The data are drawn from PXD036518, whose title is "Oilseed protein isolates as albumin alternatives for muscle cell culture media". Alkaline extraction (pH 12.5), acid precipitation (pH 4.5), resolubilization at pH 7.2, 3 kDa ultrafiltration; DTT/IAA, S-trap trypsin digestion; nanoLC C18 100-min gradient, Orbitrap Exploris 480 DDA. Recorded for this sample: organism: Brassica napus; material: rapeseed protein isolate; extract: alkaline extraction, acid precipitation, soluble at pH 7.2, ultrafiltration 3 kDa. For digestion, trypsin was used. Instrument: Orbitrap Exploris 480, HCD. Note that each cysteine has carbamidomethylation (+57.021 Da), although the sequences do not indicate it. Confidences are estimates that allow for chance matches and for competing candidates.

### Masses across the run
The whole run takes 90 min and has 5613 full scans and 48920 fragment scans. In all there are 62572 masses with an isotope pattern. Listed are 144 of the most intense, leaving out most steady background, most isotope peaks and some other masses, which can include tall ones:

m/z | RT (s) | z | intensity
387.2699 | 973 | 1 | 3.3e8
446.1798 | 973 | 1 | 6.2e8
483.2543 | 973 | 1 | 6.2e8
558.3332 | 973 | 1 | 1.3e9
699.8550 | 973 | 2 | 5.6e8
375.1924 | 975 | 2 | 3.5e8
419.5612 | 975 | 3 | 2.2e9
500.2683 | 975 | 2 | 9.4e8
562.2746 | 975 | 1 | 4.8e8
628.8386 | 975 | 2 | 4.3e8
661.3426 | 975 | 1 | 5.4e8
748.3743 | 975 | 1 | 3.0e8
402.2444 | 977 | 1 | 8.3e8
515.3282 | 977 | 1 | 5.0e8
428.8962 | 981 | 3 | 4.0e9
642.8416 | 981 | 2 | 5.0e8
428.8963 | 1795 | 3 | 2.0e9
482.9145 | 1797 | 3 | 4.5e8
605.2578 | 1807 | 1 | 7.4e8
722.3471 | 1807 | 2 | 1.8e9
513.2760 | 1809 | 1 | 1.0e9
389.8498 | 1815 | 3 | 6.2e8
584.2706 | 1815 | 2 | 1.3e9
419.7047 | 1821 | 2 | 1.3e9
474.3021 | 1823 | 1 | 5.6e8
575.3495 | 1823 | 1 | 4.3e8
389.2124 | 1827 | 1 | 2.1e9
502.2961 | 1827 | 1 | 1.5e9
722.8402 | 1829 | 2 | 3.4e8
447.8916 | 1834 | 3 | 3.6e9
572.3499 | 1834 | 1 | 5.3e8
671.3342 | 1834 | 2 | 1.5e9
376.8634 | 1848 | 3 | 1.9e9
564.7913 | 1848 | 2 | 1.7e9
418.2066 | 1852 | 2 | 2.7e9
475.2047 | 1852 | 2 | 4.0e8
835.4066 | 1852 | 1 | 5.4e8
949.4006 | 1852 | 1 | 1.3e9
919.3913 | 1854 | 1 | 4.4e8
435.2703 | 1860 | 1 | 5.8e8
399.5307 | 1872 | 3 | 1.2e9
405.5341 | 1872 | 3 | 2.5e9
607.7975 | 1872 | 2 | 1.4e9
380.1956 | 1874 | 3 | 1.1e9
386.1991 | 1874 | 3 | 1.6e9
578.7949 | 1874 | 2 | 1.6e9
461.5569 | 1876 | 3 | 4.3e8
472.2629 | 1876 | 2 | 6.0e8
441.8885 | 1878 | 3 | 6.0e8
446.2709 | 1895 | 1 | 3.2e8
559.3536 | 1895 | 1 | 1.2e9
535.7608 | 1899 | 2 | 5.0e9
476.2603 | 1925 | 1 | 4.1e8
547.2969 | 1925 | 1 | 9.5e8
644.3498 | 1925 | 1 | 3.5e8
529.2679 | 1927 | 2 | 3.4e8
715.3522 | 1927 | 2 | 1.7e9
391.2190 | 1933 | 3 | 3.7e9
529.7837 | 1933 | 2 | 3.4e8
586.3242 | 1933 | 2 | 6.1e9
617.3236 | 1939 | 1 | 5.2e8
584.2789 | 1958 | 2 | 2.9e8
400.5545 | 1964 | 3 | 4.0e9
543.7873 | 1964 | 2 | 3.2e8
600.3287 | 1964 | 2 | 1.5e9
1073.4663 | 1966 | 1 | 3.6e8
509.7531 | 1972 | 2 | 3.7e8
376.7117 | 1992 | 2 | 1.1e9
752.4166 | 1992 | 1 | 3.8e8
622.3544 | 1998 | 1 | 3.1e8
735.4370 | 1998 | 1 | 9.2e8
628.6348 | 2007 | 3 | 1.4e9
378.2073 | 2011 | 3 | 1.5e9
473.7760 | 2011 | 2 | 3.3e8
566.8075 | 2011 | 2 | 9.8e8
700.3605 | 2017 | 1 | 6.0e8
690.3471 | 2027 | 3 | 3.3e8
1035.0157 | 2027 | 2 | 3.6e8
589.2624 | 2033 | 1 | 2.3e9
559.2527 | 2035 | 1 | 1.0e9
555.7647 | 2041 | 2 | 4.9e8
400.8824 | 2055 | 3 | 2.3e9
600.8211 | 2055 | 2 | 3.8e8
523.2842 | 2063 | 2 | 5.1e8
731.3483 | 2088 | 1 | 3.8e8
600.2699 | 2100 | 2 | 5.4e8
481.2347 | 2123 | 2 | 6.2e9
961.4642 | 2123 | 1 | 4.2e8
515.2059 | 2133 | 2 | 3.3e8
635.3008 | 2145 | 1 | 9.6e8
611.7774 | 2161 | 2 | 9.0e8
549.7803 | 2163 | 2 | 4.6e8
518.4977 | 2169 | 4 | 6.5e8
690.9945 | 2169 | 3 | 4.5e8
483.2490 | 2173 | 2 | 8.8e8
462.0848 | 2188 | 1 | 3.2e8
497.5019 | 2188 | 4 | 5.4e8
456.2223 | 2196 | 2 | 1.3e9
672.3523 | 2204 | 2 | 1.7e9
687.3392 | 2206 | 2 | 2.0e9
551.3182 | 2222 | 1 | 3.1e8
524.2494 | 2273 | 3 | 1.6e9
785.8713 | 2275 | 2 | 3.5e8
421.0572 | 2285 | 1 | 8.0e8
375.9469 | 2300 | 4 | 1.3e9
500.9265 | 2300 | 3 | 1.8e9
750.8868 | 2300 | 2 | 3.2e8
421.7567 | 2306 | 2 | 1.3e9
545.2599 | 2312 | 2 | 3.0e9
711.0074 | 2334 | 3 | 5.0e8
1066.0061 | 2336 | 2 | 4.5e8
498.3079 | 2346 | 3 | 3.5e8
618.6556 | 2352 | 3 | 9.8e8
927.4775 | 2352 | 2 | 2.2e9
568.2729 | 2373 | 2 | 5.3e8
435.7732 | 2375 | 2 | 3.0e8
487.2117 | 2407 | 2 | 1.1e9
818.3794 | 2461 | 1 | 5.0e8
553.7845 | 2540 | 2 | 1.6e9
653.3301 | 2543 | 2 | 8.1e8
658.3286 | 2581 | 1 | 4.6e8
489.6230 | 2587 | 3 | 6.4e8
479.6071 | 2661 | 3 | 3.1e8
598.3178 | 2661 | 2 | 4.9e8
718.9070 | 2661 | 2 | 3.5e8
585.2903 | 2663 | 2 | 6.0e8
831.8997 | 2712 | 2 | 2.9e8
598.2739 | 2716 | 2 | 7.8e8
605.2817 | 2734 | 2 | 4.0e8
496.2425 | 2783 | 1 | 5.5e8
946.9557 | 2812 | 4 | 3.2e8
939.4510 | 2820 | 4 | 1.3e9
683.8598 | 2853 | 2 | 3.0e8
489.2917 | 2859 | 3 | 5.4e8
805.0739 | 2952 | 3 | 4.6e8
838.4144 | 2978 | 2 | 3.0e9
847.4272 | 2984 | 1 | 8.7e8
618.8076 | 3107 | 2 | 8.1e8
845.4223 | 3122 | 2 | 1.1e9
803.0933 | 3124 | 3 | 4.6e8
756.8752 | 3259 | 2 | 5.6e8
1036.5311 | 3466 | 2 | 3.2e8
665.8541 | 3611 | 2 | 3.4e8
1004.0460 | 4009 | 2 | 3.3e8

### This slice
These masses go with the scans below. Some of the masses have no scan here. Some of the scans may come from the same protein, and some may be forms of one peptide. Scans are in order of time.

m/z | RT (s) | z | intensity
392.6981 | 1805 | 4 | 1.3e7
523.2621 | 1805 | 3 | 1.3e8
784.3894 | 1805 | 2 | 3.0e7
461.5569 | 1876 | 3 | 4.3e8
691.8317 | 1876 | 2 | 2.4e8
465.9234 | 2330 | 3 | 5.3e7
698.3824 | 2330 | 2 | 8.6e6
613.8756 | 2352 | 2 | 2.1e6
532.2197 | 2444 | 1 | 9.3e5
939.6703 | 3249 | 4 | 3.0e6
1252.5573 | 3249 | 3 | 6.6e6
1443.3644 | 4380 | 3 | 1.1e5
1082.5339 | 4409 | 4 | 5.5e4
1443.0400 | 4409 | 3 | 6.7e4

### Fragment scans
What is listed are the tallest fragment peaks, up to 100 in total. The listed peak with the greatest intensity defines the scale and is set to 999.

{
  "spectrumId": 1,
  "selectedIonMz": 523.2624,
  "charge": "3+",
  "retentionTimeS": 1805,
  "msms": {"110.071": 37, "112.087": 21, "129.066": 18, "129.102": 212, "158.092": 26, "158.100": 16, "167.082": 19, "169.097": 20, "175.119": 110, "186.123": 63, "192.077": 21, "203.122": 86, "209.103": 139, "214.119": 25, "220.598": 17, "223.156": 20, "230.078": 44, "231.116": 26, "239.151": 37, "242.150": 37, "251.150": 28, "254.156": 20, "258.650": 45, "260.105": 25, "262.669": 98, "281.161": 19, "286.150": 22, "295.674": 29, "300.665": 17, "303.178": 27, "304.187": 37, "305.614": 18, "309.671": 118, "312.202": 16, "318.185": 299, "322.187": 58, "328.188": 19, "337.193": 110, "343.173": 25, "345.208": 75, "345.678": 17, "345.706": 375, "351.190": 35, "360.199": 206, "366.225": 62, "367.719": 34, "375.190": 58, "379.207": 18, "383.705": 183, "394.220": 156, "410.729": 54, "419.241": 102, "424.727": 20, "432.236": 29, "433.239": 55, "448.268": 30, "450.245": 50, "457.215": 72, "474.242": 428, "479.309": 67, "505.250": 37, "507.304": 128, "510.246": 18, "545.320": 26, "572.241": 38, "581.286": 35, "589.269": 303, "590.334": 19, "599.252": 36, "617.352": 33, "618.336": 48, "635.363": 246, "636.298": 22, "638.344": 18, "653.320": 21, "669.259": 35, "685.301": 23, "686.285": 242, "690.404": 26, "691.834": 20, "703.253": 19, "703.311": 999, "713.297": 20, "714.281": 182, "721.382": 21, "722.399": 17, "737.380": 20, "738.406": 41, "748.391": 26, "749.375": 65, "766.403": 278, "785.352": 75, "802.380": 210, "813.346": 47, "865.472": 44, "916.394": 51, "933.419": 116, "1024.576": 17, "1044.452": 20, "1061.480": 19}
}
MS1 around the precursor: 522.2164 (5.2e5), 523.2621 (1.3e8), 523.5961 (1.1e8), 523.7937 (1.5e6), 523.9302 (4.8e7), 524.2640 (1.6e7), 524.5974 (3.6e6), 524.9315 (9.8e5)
Proposed peptide: GKAHIQMVNDNGQR, confident
Protein: a variant or close relative of Cruciferin CRU4 (CRU4, P33522)
Peak annotations:
110.071: imm. H
112.087: imm. R-NH3
158.092: y1-NH3
169.097: b2-NH3
175.119: y1
186.123: b2
203.122: internal-MV-CO
209.103: internal-AH
214.119: internal-VN
223.156: internal-HI-CO
230.078: internal-ND
231.116: internal-MV
239.151: b3-H2O
242.150: internal-IQ
251.150: internal-HI
254.156: b5^2
260.105: internal-QM
286.150: y2-NH3
303.178: y2
309.671: b6-NH3^2
318.185: b6^2
322.187: internal-AHI
343.173: y3-NH3
360.199: y3
366.225: a4
375.190: b7-NH3^2
379.207: internal-HIQ
383.705: b7^2
394.220: b4
424.727: b8-NH3^2
433.239: b8^2
450.245: internal-AHIQ
457.215: y4-NH3
474.242: y4
479.309: a5
507.304: b5
510.246: internal-HIQM
572.241: y5-NH3
589.269: y5
617.352: b6-H2O
618.336: b6-NH3
635.363: b6
685.301: y6-H2O
686.285: y6-NH3
691.834: y12^2
703.311: y6
738.406: a7
748.391: b7-H2O
749.375: b7-NH3
766.403: b7
785.352: y7-NH3
802.380: y7
865.472: b8
916.394: y8-NH3
933.419: y8
1044.452: y9-NH3
1061.480: y9

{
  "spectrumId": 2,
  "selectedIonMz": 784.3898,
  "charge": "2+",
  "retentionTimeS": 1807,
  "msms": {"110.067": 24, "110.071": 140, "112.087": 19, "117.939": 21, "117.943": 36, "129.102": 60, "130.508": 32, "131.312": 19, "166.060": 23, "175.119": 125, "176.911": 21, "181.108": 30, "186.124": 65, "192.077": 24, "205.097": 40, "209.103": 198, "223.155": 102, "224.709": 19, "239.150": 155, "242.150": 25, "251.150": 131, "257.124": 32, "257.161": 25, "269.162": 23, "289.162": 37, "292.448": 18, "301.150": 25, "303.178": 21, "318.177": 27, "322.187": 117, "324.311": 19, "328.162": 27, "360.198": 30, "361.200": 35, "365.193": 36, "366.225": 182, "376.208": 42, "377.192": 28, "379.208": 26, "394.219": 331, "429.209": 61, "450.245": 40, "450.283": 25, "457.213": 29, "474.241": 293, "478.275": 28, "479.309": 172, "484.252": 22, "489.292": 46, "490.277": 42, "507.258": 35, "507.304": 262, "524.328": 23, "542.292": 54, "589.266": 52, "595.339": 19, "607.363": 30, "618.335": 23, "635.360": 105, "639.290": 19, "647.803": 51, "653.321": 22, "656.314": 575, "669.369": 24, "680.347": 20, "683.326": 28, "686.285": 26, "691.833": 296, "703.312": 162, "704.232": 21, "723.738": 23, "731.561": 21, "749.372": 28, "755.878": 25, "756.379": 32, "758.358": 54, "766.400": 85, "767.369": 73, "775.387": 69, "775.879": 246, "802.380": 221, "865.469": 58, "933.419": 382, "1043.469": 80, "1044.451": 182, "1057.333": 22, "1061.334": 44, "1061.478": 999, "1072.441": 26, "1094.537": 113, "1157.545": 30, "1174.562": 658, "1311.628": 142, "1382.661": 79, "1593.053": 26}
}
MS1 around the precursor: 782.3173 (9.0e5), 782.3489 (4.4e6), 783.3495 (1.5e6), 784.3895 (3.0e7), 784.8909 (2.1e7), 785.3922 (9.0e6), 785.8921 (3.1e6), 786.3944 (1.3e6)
The same neutral mass as scan 1, in a different charge state and at about the same time. The peaks in common include scan 1's y3, y4, y5, y6, y7, y8, y9 and y12^2.
Proposed peptide: GKAHIQMVNDNGQR, confident
Protein: a variant or close relative of Cruciferin CRU4 (CRU4, P33522)
Peak annotations:
110.071: imm. H
112.087: imm. R-NH3
175.119: y1
181.108: internal-AH-CO
186.124: b2
209.103: internal-AH
223.155: internal-HI-CO
239.150: b3-H2O
242.150: internal-IQ
251.150: internal-HI
257.161: b3
303.178: y2
322.187: internal-AHI
360.198: y3
366.225: a4
376.208: b4-H2O
377.192: b4-NH3
379.208: internal-HIQ
394.219: b4
450.245: internal-AHIQ
450.283: internal-KAHI
457.213: y4-NH3
474.241: y4
479.309: a5
489.292: b5-H2O
490.277: b5-NH3
507.304: b5
589.266: y5
607.363: a6
618.335: b6-NH3
635.360: b6
647.803: y11-NH3^2
656.314: y11^2
683.326: y12-NH3^2
686.285: y6-NH3
691.833: y12^2
703.312: y6
749.372: b7-NH3
755.878: y13^2
756.379: y13^2+i
766.400: b7
775.387: precursor-H2O^2
775.879: precursor-NH3^2
802.380: y7
865.469: b8
933.419: y8
1043.469: y9-H2O
1044.451: y9-NH3
1061.478: y9
1094.537: b10
1157.545: y10-NH3
1174.562: y10
1311.628: y11
1382.661: y12

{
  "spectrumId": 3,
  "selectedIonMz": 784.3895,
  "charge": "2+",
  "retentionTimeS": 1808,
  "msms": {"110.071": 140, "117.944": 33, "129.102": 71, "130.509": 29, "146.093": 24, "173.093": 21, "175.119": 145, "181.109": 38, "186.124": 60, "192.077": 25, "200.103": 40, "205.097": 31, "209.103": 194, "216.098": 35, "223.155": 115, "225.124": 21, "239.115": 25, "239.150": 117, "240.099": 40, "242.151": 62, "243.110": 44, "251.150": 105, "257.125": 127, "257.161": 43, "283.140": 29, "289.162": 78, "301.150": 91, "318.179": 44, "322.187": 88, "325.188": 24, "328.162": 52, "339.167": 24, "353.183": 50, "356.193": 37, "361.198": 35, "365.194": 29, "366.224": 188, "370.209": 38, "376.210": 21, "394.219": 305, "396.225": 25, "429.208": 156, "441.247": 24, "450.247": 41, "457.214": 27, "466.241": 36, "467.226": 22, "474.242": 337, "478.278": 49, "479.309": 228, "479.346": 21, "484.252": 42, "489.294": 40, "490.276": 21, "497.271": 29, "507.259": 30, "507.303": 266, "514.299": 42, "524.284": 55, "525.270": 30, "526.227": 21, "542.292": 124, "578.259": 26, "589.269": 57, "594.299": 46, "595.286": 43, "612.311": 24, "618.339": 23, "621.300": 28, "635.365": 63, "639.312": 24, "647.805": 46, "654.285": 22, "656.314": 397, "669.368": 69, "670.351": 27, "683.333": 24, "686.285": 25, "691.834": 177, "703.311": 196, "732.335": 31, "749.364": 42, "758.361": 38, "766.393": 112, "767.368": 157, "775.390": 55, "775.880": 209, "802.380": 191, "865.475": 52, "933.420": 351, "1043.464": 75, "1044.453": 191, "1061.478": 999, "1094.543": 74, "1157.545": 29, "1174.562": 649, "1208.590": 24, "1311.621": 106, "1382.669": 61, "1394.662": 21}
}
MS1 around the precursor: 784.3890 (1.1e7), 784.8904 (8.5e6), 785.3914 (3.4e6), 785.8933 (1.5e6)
Same precursor as scan 2 and at about the same time. Recurring here: that scan's y7, y8, y9, y10, y11, y11^2, y12 and y12^2.
Proposed peptide: GKAHIQMVNDNGQR, confident
Protein: a variant or close relative of Cruciferin CRU4 (CRU4, P33522)
Peak annotations:
110.071: imm. H
175.119: y1
181.109: internal-AH-CO
186.124: b2
209.103: internal-AH
223.155: internal-HI-CO
239.150: b3-H2O
242.151: internal-IQ
251.150: internal-HI
257.161: b3
322.187: internal-AHI
366.224: a4
376.210: b4-H2O
394.219: b4
450.247: internal-AHIQ
457.214: y4-NH3
474.242: y4
479.309: a5
489.294: b5-H2O
490.276: b5-NH3
507.303: b5
589.269: y5
618.339: b6-NH3
635.365: b6
647.805: y11-NH3^2
656.314: y11^2
686.285: y6-NH3
691.834: y12^2
703.311: y6
775.390: precursor-H2O^2
775.880: precursor-NH3^2
802.380: y7
865.475: b8
933.420: y8
1043.464: y9-H2O
1044.453: y9-NH3
1061.478: y9
1094.543: b10
1157.545: y10-NH3
1174.562: y10
1208.590: b11
1311.621: y11
1382.669: y12

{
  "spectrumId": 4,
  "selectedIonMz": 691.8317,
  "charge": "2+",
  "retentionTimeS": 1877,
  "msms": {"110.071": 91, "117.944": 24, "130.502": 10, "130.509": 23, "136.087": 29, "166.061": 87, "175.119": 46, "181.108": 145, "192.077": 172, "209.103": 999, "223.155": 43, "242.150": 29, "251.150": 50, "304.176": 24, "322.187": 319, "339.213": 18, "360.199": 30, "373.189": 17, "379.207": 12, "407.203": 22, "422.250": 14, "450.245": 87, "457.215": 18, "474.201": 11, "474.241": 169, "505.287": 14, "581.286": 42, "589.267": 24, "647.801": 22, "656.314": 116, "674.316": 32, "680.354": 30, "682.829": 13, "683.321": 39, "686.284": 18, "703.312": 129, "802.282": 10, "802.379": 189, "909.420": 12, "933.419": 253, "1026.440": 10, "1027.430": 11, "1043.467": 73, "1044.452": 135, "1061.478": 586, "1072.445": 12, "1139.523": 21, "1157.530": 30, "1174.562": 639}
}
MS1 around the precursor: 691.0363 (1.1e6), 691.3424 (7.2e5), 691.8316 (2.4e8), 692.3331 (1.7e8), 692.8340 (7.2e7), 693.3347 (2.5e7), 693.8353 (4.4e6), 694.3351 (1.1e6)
Relative to scan 3, the neutral mass is about 185.12 Da lighter. The peaks in common include scan 3's y4, y5, y6, y7, y8, y9, y10 and y11^2. Shifted by that mass: scan 3's b4 to 209.103 (b2 here), b5 to 322.187 (b3 here), b6 to 450.245 (b4 here), b8 to 680.354 (b6 here), b10 to 909.420 (b8 here).
Proposed peptide: AHIQMVNDNGQR, confident
Protein: a variant or close relative of Cruciferin CRU4 (CRU4, P33522)
Peak annotations:
110.071: imm. H
175.119: y1
181.108: a2
209.103: b2
223.155: internal-HI-CO
242.150: internal-IQ
251.150: internal-HI
304.176: b3-H2O
322.187: b3
360.199: y3
373.189: internal-IQM
379.207: internal-HIQ
422.250: a4
450.245: b4
457.215: y4-NH3
474.241: y4
581.286: b5
589.267: y5
647.801: y11-NH3^2
656.314: y11^2
680.354: b6
682.829: precursor-H2O^2
683.321: precursor-NH3^2
686.284: y6-NH3
703.312: y6
802.379: y7
909.420: b8
933.419: y8
1043.467: y9-H2O
1044.452: y9-NH3
1061.478: y9
1157.530: y10-NH3
1174.562: y10

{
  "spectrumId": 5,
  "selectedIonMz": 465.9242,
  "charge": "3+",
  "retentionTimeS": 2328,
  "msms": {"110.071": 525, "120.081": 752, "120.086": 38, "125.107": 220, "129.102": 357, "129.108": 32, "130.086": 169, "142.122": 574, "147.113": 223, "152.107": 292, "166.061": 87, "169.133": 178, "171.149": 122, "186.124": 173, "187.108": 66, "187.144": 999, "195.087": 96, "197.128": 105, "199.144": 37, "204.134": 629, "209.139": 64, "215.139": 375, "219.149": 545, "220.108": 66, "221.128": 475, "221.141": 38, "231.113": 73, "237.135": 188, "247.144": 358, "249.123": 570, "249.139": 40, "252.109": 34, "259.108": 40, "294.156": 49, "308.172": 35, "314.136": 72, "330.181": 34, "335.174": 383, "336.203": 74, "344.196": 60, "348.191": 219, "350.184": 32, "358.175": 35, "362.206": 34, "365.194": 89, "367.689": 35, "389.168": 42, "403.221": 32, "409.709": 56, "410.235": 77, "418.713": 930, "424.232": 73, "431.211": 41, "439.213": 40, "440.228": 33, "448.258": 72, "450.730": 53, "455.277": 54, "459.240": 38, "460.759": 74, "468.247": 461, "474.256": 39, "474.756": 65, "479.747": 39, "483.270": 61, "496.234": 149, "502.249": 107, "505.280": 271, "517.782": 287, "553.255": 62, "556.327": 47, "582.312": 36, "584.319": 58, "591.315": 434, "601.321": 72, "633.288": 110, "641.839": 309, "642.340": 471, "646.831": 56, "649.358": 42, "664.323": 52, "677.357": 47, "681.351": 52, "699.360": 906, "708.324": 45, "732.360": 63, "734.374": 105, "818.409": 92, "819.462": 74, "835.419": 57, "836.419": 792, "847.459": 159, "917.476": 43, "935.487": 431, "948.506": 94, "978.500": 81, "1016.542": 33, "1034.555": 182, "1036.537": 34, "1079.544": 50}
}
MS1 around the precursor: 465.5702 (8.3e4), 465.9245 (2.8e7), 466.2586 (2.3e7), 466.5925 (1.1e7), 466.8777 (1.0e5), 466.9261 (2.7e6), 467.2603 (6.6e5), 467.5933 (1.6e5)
Proposed peptide: LTFVVHGHGLMGK, confident
Protein: a variant or close relative of Cruciferin CRU4 (CRU4, P33522)
Peak annotations:
110.071: imm. H
120.081: imm. F
129.102: y1-H2O
130.086: y1-NH3
147.113: y1
171.149: internal-VV-CO
186.124: y2-H2O
187.108: y2-NH3
187.144: a2
195.087: internal-HG
197.128: b2-H2O
199.144: internal-VV
204.134: y2
209.139: internal-VH-CO
215.139: b2
219.149: internal-FV-CO
221.128: internal-TF-CO
231.113: internal-TF-H2O
237.135: internal-VH
247.144: internal-FV
249.123: internal-TF
252.109: internal-GHG
294.156: internal-VHG
308.172: internal-HGL
330.181: internal-TFV-H2O
335.174: y3
336.203: internal-VVH
344.196: b3-H2O
348.191: internal-TFV
350.184: y7^2
362.206: b3
365.194: internal-GHGL
389.168: internal-HGHG
418.713: y8^2
431.211: internal-VHGH
439.213: internal-HGLM
448.258: y4
468.247: y9^2
474.756: b9^2
483.270: internal-FVVH
505.280: y5
517.782: y10^2
591.315: y11^2
641.839: y12^2
642.340: y6
699.360: y7
836.419: y8
935.487: y9
948.506: b9
1034.555: y10

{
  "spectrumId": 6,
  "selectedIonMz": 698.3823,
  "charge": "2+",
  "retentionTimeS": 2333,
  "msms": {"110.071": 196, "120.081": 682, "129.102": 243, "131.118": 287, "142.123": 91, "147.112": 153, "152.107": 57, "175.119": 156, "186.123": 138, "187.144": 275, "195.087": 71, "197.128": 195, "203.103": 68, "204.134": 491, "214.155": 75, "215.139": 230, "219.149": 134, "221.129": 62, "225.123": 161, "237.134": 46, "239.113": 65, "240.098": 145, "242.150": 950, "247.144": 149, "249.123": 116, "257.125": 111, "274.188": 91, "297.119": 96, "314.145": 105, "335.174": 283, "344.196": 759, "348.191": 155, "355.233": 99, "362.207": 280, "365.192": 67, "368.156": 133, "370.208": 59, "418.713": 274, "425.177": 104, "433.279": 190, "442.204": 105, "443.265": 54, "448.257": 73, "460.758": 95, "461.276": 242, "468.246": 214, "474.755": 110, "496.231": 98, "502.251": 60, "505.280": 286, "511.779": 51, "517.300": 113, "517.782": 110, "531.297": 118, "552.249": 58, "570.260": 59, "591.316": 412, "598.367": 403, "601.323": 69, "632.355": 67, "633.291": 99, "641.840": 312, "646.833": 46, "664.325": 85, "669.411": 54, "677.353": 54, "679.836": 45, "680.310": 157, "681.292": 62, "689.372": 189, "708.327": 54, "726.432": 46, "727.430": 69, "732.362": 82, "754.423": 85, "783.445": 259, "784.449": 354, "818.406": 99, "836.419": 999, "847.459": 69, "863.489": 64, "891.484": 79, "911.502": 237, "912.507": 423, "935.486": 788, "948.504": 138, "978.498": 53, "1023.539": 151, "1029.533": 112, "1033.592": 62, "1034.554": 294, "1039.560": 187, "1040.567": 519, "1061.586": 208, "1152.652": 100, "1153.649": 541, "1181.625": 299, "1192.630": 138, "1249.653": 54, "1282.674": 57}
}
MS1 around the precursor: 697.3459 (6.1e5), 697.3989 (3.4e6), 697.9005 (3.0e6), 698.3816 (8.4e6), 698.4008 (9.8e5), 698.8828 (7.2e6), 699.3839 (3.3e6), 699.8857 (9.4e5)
Same neutral mass as scan 5, in a different charge state and at about the same time. The peaks in common include that scan's y8, y8^2, y9, y9^2, y10, y10^2, y11^2 and y12^2.
Proposed peptide: LTFVVHGHGLMGK, confident
Protein: a variant or close relative of Cruciferin CRU4 (CRU4, P33522)
Peak annotations:
110.071: imm. H
120.081: imm. F
129.102: y1-H2O
147.112: y1
186.123: y2-H2O
187.144: a2
195.087: internal-HG
197.128: b2-H2O
204.134: y2
215.139: b2
219.149: internal-FV-CO
221.129: internal-TF-CO
237.134: internal-VH
247.144: internal-FV
249.123: internal-TF
335.174: y3
344.196: b3-H2O
348.191: internal-TFV
362.207: b3
365.192: internal-GHGL
418.713: y8^2
433.279: a4
443.265: b4-H2O
448.257: y4
461.276: b4
468.246: y9^2
474.755: b9^2
505.280: y5
517.782: y10^2
531.297: b10^2
591.316: y11^2
641.840: y12^2
689.372: precursor-H2O^2
726.432: a7
754.423: b7
836.419: y8
863.489: a8
891.484: b8
935.486: y9
948.504: b9
1033.592: a10
1034.554: y10
1061.586: b10
1181.625: y11
1192.630: b11
1249.653: b12
1282.674: y12
Further peaks fit a co-eluting peptide: LQIQQGQPQVVR (2+), giving y1 175.119, b2 242.150, y2 274.188, b3 355.233, y5 598.367, y7 783.445, y8 911.502, y9 1039.560, y10 1152.652

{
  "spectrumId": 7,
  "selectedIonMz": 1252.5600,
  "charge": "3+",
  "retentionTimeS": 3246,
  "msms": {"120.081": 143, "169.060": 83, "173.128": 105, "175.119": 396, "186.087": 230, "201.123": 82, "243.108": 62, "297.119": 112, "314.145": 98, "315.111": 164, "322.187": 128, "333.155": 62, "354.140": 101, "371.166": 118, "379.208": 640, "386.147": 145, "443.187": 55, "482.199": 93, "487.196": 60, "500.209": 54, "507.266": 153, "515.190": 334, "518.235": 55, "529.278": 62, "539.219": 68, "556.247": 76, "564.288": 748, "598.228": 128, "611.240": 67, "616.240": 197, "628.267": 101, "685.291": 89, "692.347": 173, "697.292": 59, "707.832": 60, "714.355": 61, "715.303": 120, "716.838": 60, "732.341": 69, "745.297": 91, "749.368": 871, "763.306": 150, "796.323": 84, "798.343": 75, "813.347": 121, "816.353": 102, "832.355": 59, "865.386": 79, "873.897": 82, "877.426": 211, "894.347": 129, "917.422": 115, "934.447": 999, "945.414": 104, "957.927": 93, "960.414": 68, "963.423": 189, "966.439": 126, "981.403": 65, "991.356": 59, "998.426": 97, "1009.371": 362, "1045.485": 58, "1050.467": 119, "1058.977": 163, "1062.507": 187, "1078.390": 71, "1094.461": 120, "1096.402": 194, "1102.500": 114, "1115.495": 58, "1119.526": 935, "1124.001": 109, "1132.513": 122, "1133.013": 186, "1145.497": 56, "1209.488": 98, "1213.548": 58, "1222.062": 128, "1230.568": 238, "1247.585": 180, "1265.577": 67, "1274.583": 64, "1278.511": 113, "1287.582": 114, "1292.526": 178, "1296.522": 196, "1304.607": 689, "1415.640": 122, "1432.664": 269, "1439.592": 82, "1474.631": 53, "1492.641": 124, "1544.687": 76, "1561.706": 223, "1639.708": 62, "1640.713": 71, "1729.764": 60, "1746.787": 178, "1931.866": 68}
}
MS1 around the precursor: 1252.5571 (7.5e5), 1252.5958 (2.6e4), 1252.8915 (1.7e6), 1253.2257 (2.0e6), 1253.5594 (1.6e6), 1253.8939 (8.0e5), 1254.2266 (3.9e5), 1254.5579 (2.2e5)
Proposed peptide: VTPGCAETFMDSPVFGQGQGQEQGQGQGQGQGQGFR, confident
Protein: a variant or close relative of Cruciferin CRU4 (CRU4, P33522)
Peak annotations:
120.081: imm. F
173.128: a2
175.119: y1
186.087: internal-GQ
201.123: b2
243.108: internal-GQG
314.145: internal-QGQ
315.111: internal-PGC
322.187: y2
333.155: internal-FGQ
371.166: internal-GQGQ
379.208: y3
386.147: internal-PGCA
443.187: internal-QGQE
507.266: y4
515.190: internal-PGCAE
529.278: internal-PVFGQ
564.288: y5
616.240: internal-PGCAET
692.347: y6
697.292: b7-H2O
715.303: b7
716.838: y14^2
732.341: y7-NH3
749.368: y7
798.343: b8-H2O
816.353: b8
865.386: y17-NH3^2
873.897: y17^2
877.426: y8
917.422: y9-NH3
934.447: y9
945.414: b9-H2O
957.927: y19-NH3^2
963.423: b9
966.439: y19^2
1045.485: y10-NH3
1050.467: y21-NH3^2
1058.977: y21^2
1062.507: y10
1094.461: b10
1102.500: y11-NH3
1119.526: y11
1124.001: y22-NH3^2
1132.513: y22^2
1133.013: y22^2+i
1209.488: b11
1222.062: y24-NH3^2
1230.568: y24^2
1247.585: y12
1265.577: y25-NH3^2
1278.511: b12-H2O
1287.582: y13-NH3
1296.522: b12
1304.607: y13
1415.640: y14-NH3
1432.664: y14
1474.631: b14-H2O
1492.641: b14
1544.687: y15-NH3
1561.706: y15
1639.708: b15
1640.713: b15+i
1746.787: y17
1931.866: y19

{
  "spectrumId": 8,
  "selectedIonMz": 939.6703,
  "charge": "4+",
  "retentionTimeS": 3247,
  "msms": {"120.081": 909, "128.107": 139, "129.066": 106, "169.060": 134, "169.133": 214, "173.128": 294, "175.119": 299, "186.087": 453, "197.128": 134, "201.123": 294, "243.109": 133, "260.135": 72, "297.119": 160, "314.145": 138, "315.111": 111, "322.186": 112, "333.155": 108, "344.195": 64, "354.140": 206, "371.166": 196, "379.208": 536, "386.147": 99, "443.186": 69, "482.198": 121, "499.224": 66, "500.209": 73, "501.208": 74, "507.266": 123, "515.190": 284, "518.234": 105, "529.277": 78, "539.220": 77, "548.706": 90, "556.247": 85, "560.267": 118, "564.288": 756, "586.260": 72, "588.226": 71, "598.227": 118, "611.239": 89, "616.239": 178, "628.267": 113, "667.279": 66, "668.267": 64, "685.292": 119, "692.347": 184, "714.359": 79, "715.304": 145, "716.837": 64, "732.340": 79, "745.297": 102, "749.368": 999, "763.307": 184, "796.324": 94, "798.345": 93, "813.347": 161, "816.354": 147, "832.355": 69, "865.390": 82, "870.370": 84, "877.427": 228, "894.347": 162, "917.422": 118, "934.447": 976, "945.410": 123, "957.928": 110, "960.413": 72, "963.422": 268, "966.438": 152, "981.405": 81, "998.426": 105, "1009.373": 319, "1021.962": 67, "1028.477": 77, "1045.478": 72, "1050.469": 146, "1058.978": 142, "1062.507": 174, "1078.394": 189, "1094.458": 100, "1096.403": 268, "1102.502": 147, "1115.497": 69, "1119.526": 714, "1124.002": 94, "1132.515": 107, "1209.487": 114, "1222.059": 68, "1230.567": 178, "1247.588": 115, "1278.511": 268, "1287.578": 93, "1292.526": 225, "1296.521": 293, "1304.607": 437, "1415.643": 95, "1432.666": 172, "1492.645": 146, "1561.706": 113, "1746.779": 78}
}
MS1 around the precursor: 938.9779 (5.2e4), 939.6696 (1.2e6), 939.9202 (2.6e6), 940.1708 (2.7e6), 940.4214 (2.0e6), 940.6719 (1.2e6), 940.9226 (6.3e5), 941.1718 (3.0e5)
Same neutral mass as scan 7, in a different charge state and at about the same time. The peaks in common include that scan's y14, y14^2, y15, y17, y19^2, y21^2, y22^2 and y24^2.
Proposed peptide: VTPGCAETFMDSPVFGQGQGQEQGQGQGQGQGQGFR, confident
Protein: a variant or close relative of Cruciferin CRU4 (CRU4, P33522)
Peak annotations:
120.081: imm. F
169.133: internal-PV-CO
173.128: a2
175.119: y1
186.087: internal-GQ
197.128: internal-PV
201.123: b2
243.109: internal-GQG
314.145: internal-QGQ
315.111: internal-PGC
322.186: y2
333.155: internal-FGQ
344.195: internal-PVF
371.166: internal-GQGQ
379.208: y3
386.147: internal-PGCA
443.186: internal-QGQE
507.266: y4
515.190: internal-PGCAE
529.277: internal-PVFGQ
560.267: y11^2
564.288: y5
586.260: b6
616.239: internal-PGCAET
692.347: y6
715.304: b7
716.837: y14^2
732.340: y7-NH3
749.368: y7
798.345: b8-H2O
816.354: b8
865.390: y17-NH3^2
877.427: y8
917.422: y9-NH3
934.447: y9
945.410: b9-H2O
957.928: y19-NH3^2
963.422: b9
966.438: y19^2
1021.962: y20-NH3^2
1045.478: y10-NH3
1050.469: y21-NH3^2
1058.978: y21^2
1062.507: y10
1094.458: b10
1102.502: y11-NH3
1119.526: y11
1124.002: y22-NH3^2
1132.515: y22^2
1209.487: b11
1222.059: y24-NH3^2
1230.567: y24^2
1247.588: y12
1278.511: b12-H2O
1287.578: y13-NH3
1296.521: b12
1304.607: y13
1415.643: y14-NH3
1432.666: y14
1492.645: b14
1561.706: y15
1746.779: y17

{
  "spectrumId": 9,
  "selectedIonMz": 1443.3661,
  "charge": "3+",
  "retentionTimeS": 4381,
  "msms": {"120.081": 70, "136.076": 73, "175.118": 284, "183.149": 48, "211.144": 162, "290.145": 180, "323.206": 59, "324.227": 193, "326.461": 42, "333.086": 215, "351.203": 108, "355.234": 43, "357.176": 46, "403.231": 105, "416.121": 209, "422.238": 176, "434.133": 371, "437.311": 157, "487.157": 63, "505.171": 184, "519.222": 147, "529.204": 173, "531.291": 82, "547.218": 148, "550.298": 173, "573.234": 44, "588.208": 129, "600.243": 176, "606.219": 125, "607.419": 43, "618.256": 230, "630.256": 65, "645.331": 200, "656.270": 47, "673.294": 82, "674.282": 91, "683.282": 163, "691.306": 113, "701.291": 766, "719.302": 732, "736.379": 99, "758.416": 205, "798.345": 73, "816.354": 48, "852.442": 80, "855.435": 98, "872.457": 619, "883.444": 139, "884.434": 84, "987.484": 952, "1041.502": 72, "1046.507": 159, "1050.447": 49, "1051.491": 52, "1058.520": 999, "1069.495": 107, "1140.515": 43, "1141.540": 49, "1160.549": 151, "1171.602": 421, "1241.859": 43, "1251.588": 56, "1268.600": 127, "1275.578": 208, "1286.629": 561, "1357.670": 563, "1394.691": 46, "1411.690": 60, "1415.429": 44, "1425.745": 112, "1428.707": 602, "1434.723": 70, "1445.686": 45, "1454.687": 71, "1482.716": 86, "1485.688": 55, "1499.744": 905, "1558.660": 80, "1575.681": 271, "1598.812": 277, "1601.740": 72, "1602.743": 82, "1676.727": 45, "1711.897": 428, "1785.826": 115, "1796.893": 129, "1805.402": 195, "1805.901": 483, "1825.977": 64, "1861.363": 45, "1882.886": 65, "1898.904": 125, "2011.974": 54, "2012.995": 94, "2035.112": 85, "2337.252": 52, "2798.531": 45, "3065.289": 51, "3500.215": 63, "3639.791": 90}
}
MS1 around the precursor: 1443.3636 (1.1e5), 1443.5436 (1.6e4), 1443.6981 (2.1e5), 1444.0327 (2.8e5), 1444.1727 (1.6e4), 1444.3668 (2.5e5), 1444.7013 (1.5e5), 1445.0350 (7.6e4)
Proposed peptide: CGDTIATPPGVAQWFYNN[Deamidated]GNEPLILVAAADIAN[Deamidated]NLNQLDR, likely / CGDTIATPPGVAQWFYN[Deamidated]NGNEPLILVAAADIAN[Deamidated]NLNQLDR, unlikely / CGDTIATPPGVAQWFYNNGN[Deamidated]EPLILVAAADIAN[Deamidated]NLNQLDR, unlikely
The peaks do not settle the modification site.
Protein: a variant or close relative of Cruciferin CRU4 (CRU4, P33522)
Peak annotations, assuming the first:
120.081: imm. F
136.076: imm. Y
175.118: y1
183.149: internal-PL-CO
211.144: internal-PL
290.145: y2
324.227: internal-PLI
333.086: b3
351.203: internal-PPGV
355.234: internal-LVAA
357.176: internal-QLD
403.231: y3
416.121: b4-H2O
422.238: internal-PPGVA
434.133: b4
437.311: internal-PLIL
519.222: a5
529.204: b5-H2O
531.291: y4
547.218: b5
550.298: internal-PPGVAQ
600.243: b6-H2O
607.419: internal-PLILVA
618.256: b6
645.331: y5
691.306: a7
701.291: b7-H2O
719.302: b7
758.416: y6
798.345: b8-H2O
816.354: b8
855.435: y7-NH3
872.457: y7
987.484: y8
1041.502: y9-NH3
1051.491: b11-H2O
1058.520: y9
1069.495: b11
1171.602: y10
1268.600: b13
1286.629: y11
1357.670: y12
1411.690: y13-NH3
1428.707: y13
1482.716: y14-NH3
1499.744: y14
1598.812: y15
1601.740: b15
1602.743: b15+i
1711.897: y16
1796.893: y33-NH3^2
1805.402: y33^2
1805.901: y33^2+i
2035.112: y19

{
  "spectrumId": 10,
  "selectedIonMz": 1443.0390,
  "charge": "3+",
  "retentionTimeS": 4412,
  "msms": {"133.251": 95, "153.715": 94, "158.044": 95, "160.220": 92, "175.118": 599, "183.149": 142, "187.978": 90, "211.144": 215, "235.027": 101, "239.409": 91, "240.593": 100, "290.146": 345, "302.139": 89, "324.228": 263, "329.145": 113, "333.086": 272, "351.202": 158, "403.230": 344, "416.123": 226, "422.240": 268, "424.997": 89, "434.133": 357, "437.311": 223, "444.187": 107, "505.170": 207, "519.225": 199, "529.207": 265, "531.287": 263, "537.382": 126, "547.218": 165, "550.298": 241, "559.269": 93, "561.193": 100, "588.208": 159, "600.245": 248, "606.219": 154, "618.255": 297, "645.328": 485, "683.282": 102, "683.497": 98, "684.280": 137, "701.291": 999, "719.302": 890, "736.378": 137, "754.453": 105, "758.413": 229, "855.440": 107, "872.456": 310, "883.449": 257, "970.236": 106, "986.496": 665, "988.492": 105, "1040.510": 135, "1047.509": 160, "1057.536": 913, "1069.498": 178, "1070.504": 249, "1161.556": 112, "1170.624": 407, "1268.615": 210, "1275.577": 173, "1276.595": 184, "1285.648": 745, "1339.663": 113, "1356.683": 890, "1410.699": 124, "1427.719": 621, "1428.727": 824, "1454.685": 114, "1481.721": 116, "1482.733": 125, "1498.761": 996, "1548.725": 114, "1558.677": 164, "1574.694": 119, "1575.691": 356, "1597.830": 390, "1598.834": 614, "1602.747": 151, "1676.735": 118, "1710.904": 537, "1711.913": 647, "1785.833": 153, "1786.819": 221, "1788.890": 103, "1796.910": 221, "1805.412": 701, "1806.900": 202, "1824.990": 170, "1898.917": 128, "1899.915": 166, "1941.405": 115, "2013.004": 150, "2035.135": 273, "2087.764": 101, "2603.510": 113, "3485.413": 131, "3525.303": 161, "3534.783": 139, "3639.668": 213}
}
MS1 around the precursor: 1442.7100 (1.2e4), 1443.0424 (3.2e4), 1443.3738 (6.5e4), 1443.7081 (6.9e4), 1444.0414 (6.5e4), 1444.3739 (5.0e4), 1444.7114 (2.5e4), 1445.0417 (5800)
Proposed peptide: CGDTIATPPGVAQWFYNN[Deamidated]GNEPLILVAAADIANNLNQLDR, possible / CGDTIATPPGVAQWFYNNGN[Deamidated]EPLILVAAADIANNLNQLDR, unlikely / CGDTIATPPGVAQWFYN[Deamidated]NGNEPLILVAAADIANNLNQLDR, unlikely
Protein: a variant or close relative of Cruciferin CRU4 (CRU4, P33522)
Peak annotations, assuming the first:
175.118: y1
183.149: internal-PL-CO
211.144: internal-PL
290.146: y2
324.228: internal-PLI
329.145: internal-AAAD
333.086: b3
351.202: internal-PPGV
403.230: y3
416.123: b4-H2O
422.240: internal-PPGVA
434.133: b4
437.311: internal-PLIL
519.225: a5
529.207: b5-H2O
531.287: y4
547.218: b5
550.298: internal-PPGVAQ
600.245: b6-H2O
618.255: b6
645.328: y5
701.291: b7-H2O
719.302: b7
758.413: y6
872.456: y7
986.496: y8
1040.510: y9-NH3
1057.536: y9
1069.498: b11
1170.624: y10
1285.648: y11
1339.663: y12-NH3
1356.683: y12
1410.699: y13-NH3
1427.719: y13
1428.727: y13+i
1481.721: y14-NH3
1482.733: y14-NH3+i
1498.761: y14
1597.830: y15
1598.834: y15+i
1710.904: y16
1711.913: y16+i

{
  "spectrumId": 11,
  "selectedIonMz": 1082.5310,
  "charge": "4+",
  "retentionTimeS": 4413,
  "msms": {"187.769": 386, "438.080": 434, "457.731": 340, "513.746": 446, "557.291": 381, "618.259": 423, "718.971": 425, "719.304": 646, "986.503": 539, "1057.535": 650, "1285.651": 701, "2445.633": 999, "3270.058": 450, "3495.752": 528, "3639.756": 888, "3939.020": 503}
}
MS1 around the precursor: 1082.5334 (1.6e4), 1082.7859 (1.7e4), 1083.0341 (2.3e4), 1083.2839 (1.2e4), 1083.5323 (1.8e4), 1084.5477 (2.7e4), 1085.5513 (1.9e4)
Proposed peptide: CGDTIATPPGVAQWFYNN[Deamidated]GNEPLILVAAADIANNLNQLDR, possible / CGDTIATPPGVAQWFYNNGN[Deamidated]EPLILVAAADIANNLNQLDR, unlikely / CGDTIATPPGVAQWFYN[Deamidated]NGNEPLILVAAADIANNLNQLDR, unlikely
Protein: a variant or close relative of Cruciferin CRU4 (CRU4, P33522), if the peptide is right
Peak annotations, assuming the first:
618.259: b6
719.304: b7
986.503: y8
1057.535: y9
1285.651: y11

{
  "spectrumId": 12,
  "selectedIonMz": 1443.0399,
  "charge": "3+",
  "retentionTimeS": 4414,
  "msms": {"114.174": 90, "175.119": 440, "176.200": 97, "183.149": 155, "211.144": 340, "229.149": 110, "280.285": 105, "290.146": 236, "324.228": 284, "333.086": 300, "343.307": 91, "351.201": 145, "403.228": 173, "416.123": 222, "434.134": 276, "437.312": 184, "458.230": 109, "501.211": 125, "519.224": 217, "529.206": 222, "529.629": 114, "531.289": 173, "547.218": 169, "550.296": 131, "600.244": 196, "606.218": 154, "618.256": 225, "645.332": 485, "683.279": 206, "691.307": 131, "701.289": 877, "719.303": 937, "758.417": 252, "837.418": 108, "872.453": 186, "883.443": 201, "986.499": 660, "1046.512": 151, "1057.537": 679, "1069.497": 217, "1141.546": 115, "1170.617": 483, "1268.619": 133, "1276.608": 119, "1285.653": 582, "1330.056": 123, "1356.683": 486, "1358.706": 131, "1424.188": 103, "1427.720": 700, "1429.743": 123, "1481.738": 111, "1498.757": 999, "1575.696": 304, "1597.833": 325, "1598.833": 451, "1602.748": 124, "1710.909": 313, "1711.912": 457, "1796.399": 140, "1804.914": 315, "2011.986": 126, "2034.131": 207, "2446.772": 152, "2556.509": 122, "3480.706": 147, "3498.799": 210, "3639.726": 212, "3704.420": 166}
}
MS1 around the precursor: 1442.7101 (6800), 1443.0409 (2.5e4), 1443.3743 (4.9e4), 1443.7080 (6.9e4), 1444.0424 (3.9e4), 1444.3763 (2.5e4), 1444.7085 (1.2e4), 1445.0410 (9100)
Proposed peptide: CGDTIATPPGVAQWFYNN[Deamidated]GNEPLILVAAADIANNLNQLDR, possible / CGDTIATPPGVAQWFYN[Deamidated]NGNEPLILVAAADIANNLNQLDR, unlikely / CGDTIATPPGVAQWFYNNGN[Deamidated]EPLILVAAADIANNLNQLDR, unlikely / CGDTIATPPGVAQ[Deamidated]WFYNNGNEPLILVAAADIANNLNQLDR, unlikely
Protein: a variant or close relative of Cruciferin CRU4 (CRU4, P33522)
Peak annotations, assuming the first:
175.119: y1
183.149: internal-PL-CO
211.144: internal-PL
290.146: y2
324.228: internal-PLI
333.086: b3
351.201: internal-PPGV
403.228: y3
416.123: b4-H2O
434.134: b4
437.312: internal-PLIL
519.224: a5
529.206: b5-H2O
531.289: y4
547.218: b5
550.296: internal-PPGVAQ
600.244: b6-H2O
618.256: b6
645.332: y5
691.307: a7
701.289: b7-H2O
719.303: b7
758.417: y6
872.453: y7
986.499: y8
1057.537: y9
1069.497: b11
1170.617: y10
1285.653: y11
1356.683: y12
1427.720: y13
1481.738: y14-NH3
1498.757: y14
1597.833: y15
1598.833: y15+i
1710.909: y16
1711.912: y16+i
1796.399: y33-NH3^2
1804.914: y33^2
2034.131: y19

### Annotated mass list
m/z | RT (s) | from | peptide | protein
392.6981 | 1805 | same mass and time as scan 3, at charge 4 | GKAHIQMVNDNGQR | a variant or close relative of CRU4
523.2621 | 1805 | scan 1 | GKAHIQMVNDNGQR | a variant or close relative of CRU4
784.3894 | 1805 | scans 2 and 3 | GKAHIQMVNDNGQR | a variant or close relative of CRU4
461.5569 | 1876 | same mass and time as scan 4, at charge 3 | AHIQMVNDNGQR | a variant or close relative of CRU4
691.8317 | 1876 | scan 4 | AHIQMVNDNGQR | a variant or close relative of CRU4
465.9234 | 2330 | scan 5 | LTFVVHGHGLMGK | a variant or close relative of CRU4
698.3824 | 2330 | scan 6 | LTFVVHGHGLMGK | a variant or close relative of CRU4
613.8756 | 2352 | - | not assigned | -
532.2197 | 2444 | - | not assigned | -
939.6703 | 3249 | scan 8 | VTPGCAETFMDSPVFGQGQGQEQGQGQGQGQGQGFR | a variant or close relative of CRU4
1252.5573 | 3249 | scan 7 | VTPGCAETFMDSPVFGQGQGQEQGQGQGQGQGQGFR | a variant or close relative of CRU4
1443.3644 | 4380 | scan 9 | CGDTIATPPGVAQWFYNN[Deamidated]GNEPLILVAAADIAN[Deamidated]NLNQLDR (site uncertain) | a variant or close relative of CRU4
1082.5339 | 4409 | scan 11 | CGDTIATPPGVAQWFYNN[Deamidated]GNEPLILVAAADIANNLNQLDR (only a guess) | a variant or close relative of CRU4, if the peptide is right
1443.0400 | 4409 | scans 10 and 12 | CGDTIATPPGVAQWFYNN[Deamidated]GNEPLILVAAADIANNLNQLDR (uncertain) | a variant or close relative of CRU4

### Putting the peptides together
- Scans 1, 2, 3, 4, 5, 6, 7, 8, 9, 10 and 12: 5 peptides of Cruciferin CRU4 (CRU4, P33522) or of its close relatives. Scan 11 may belong here too.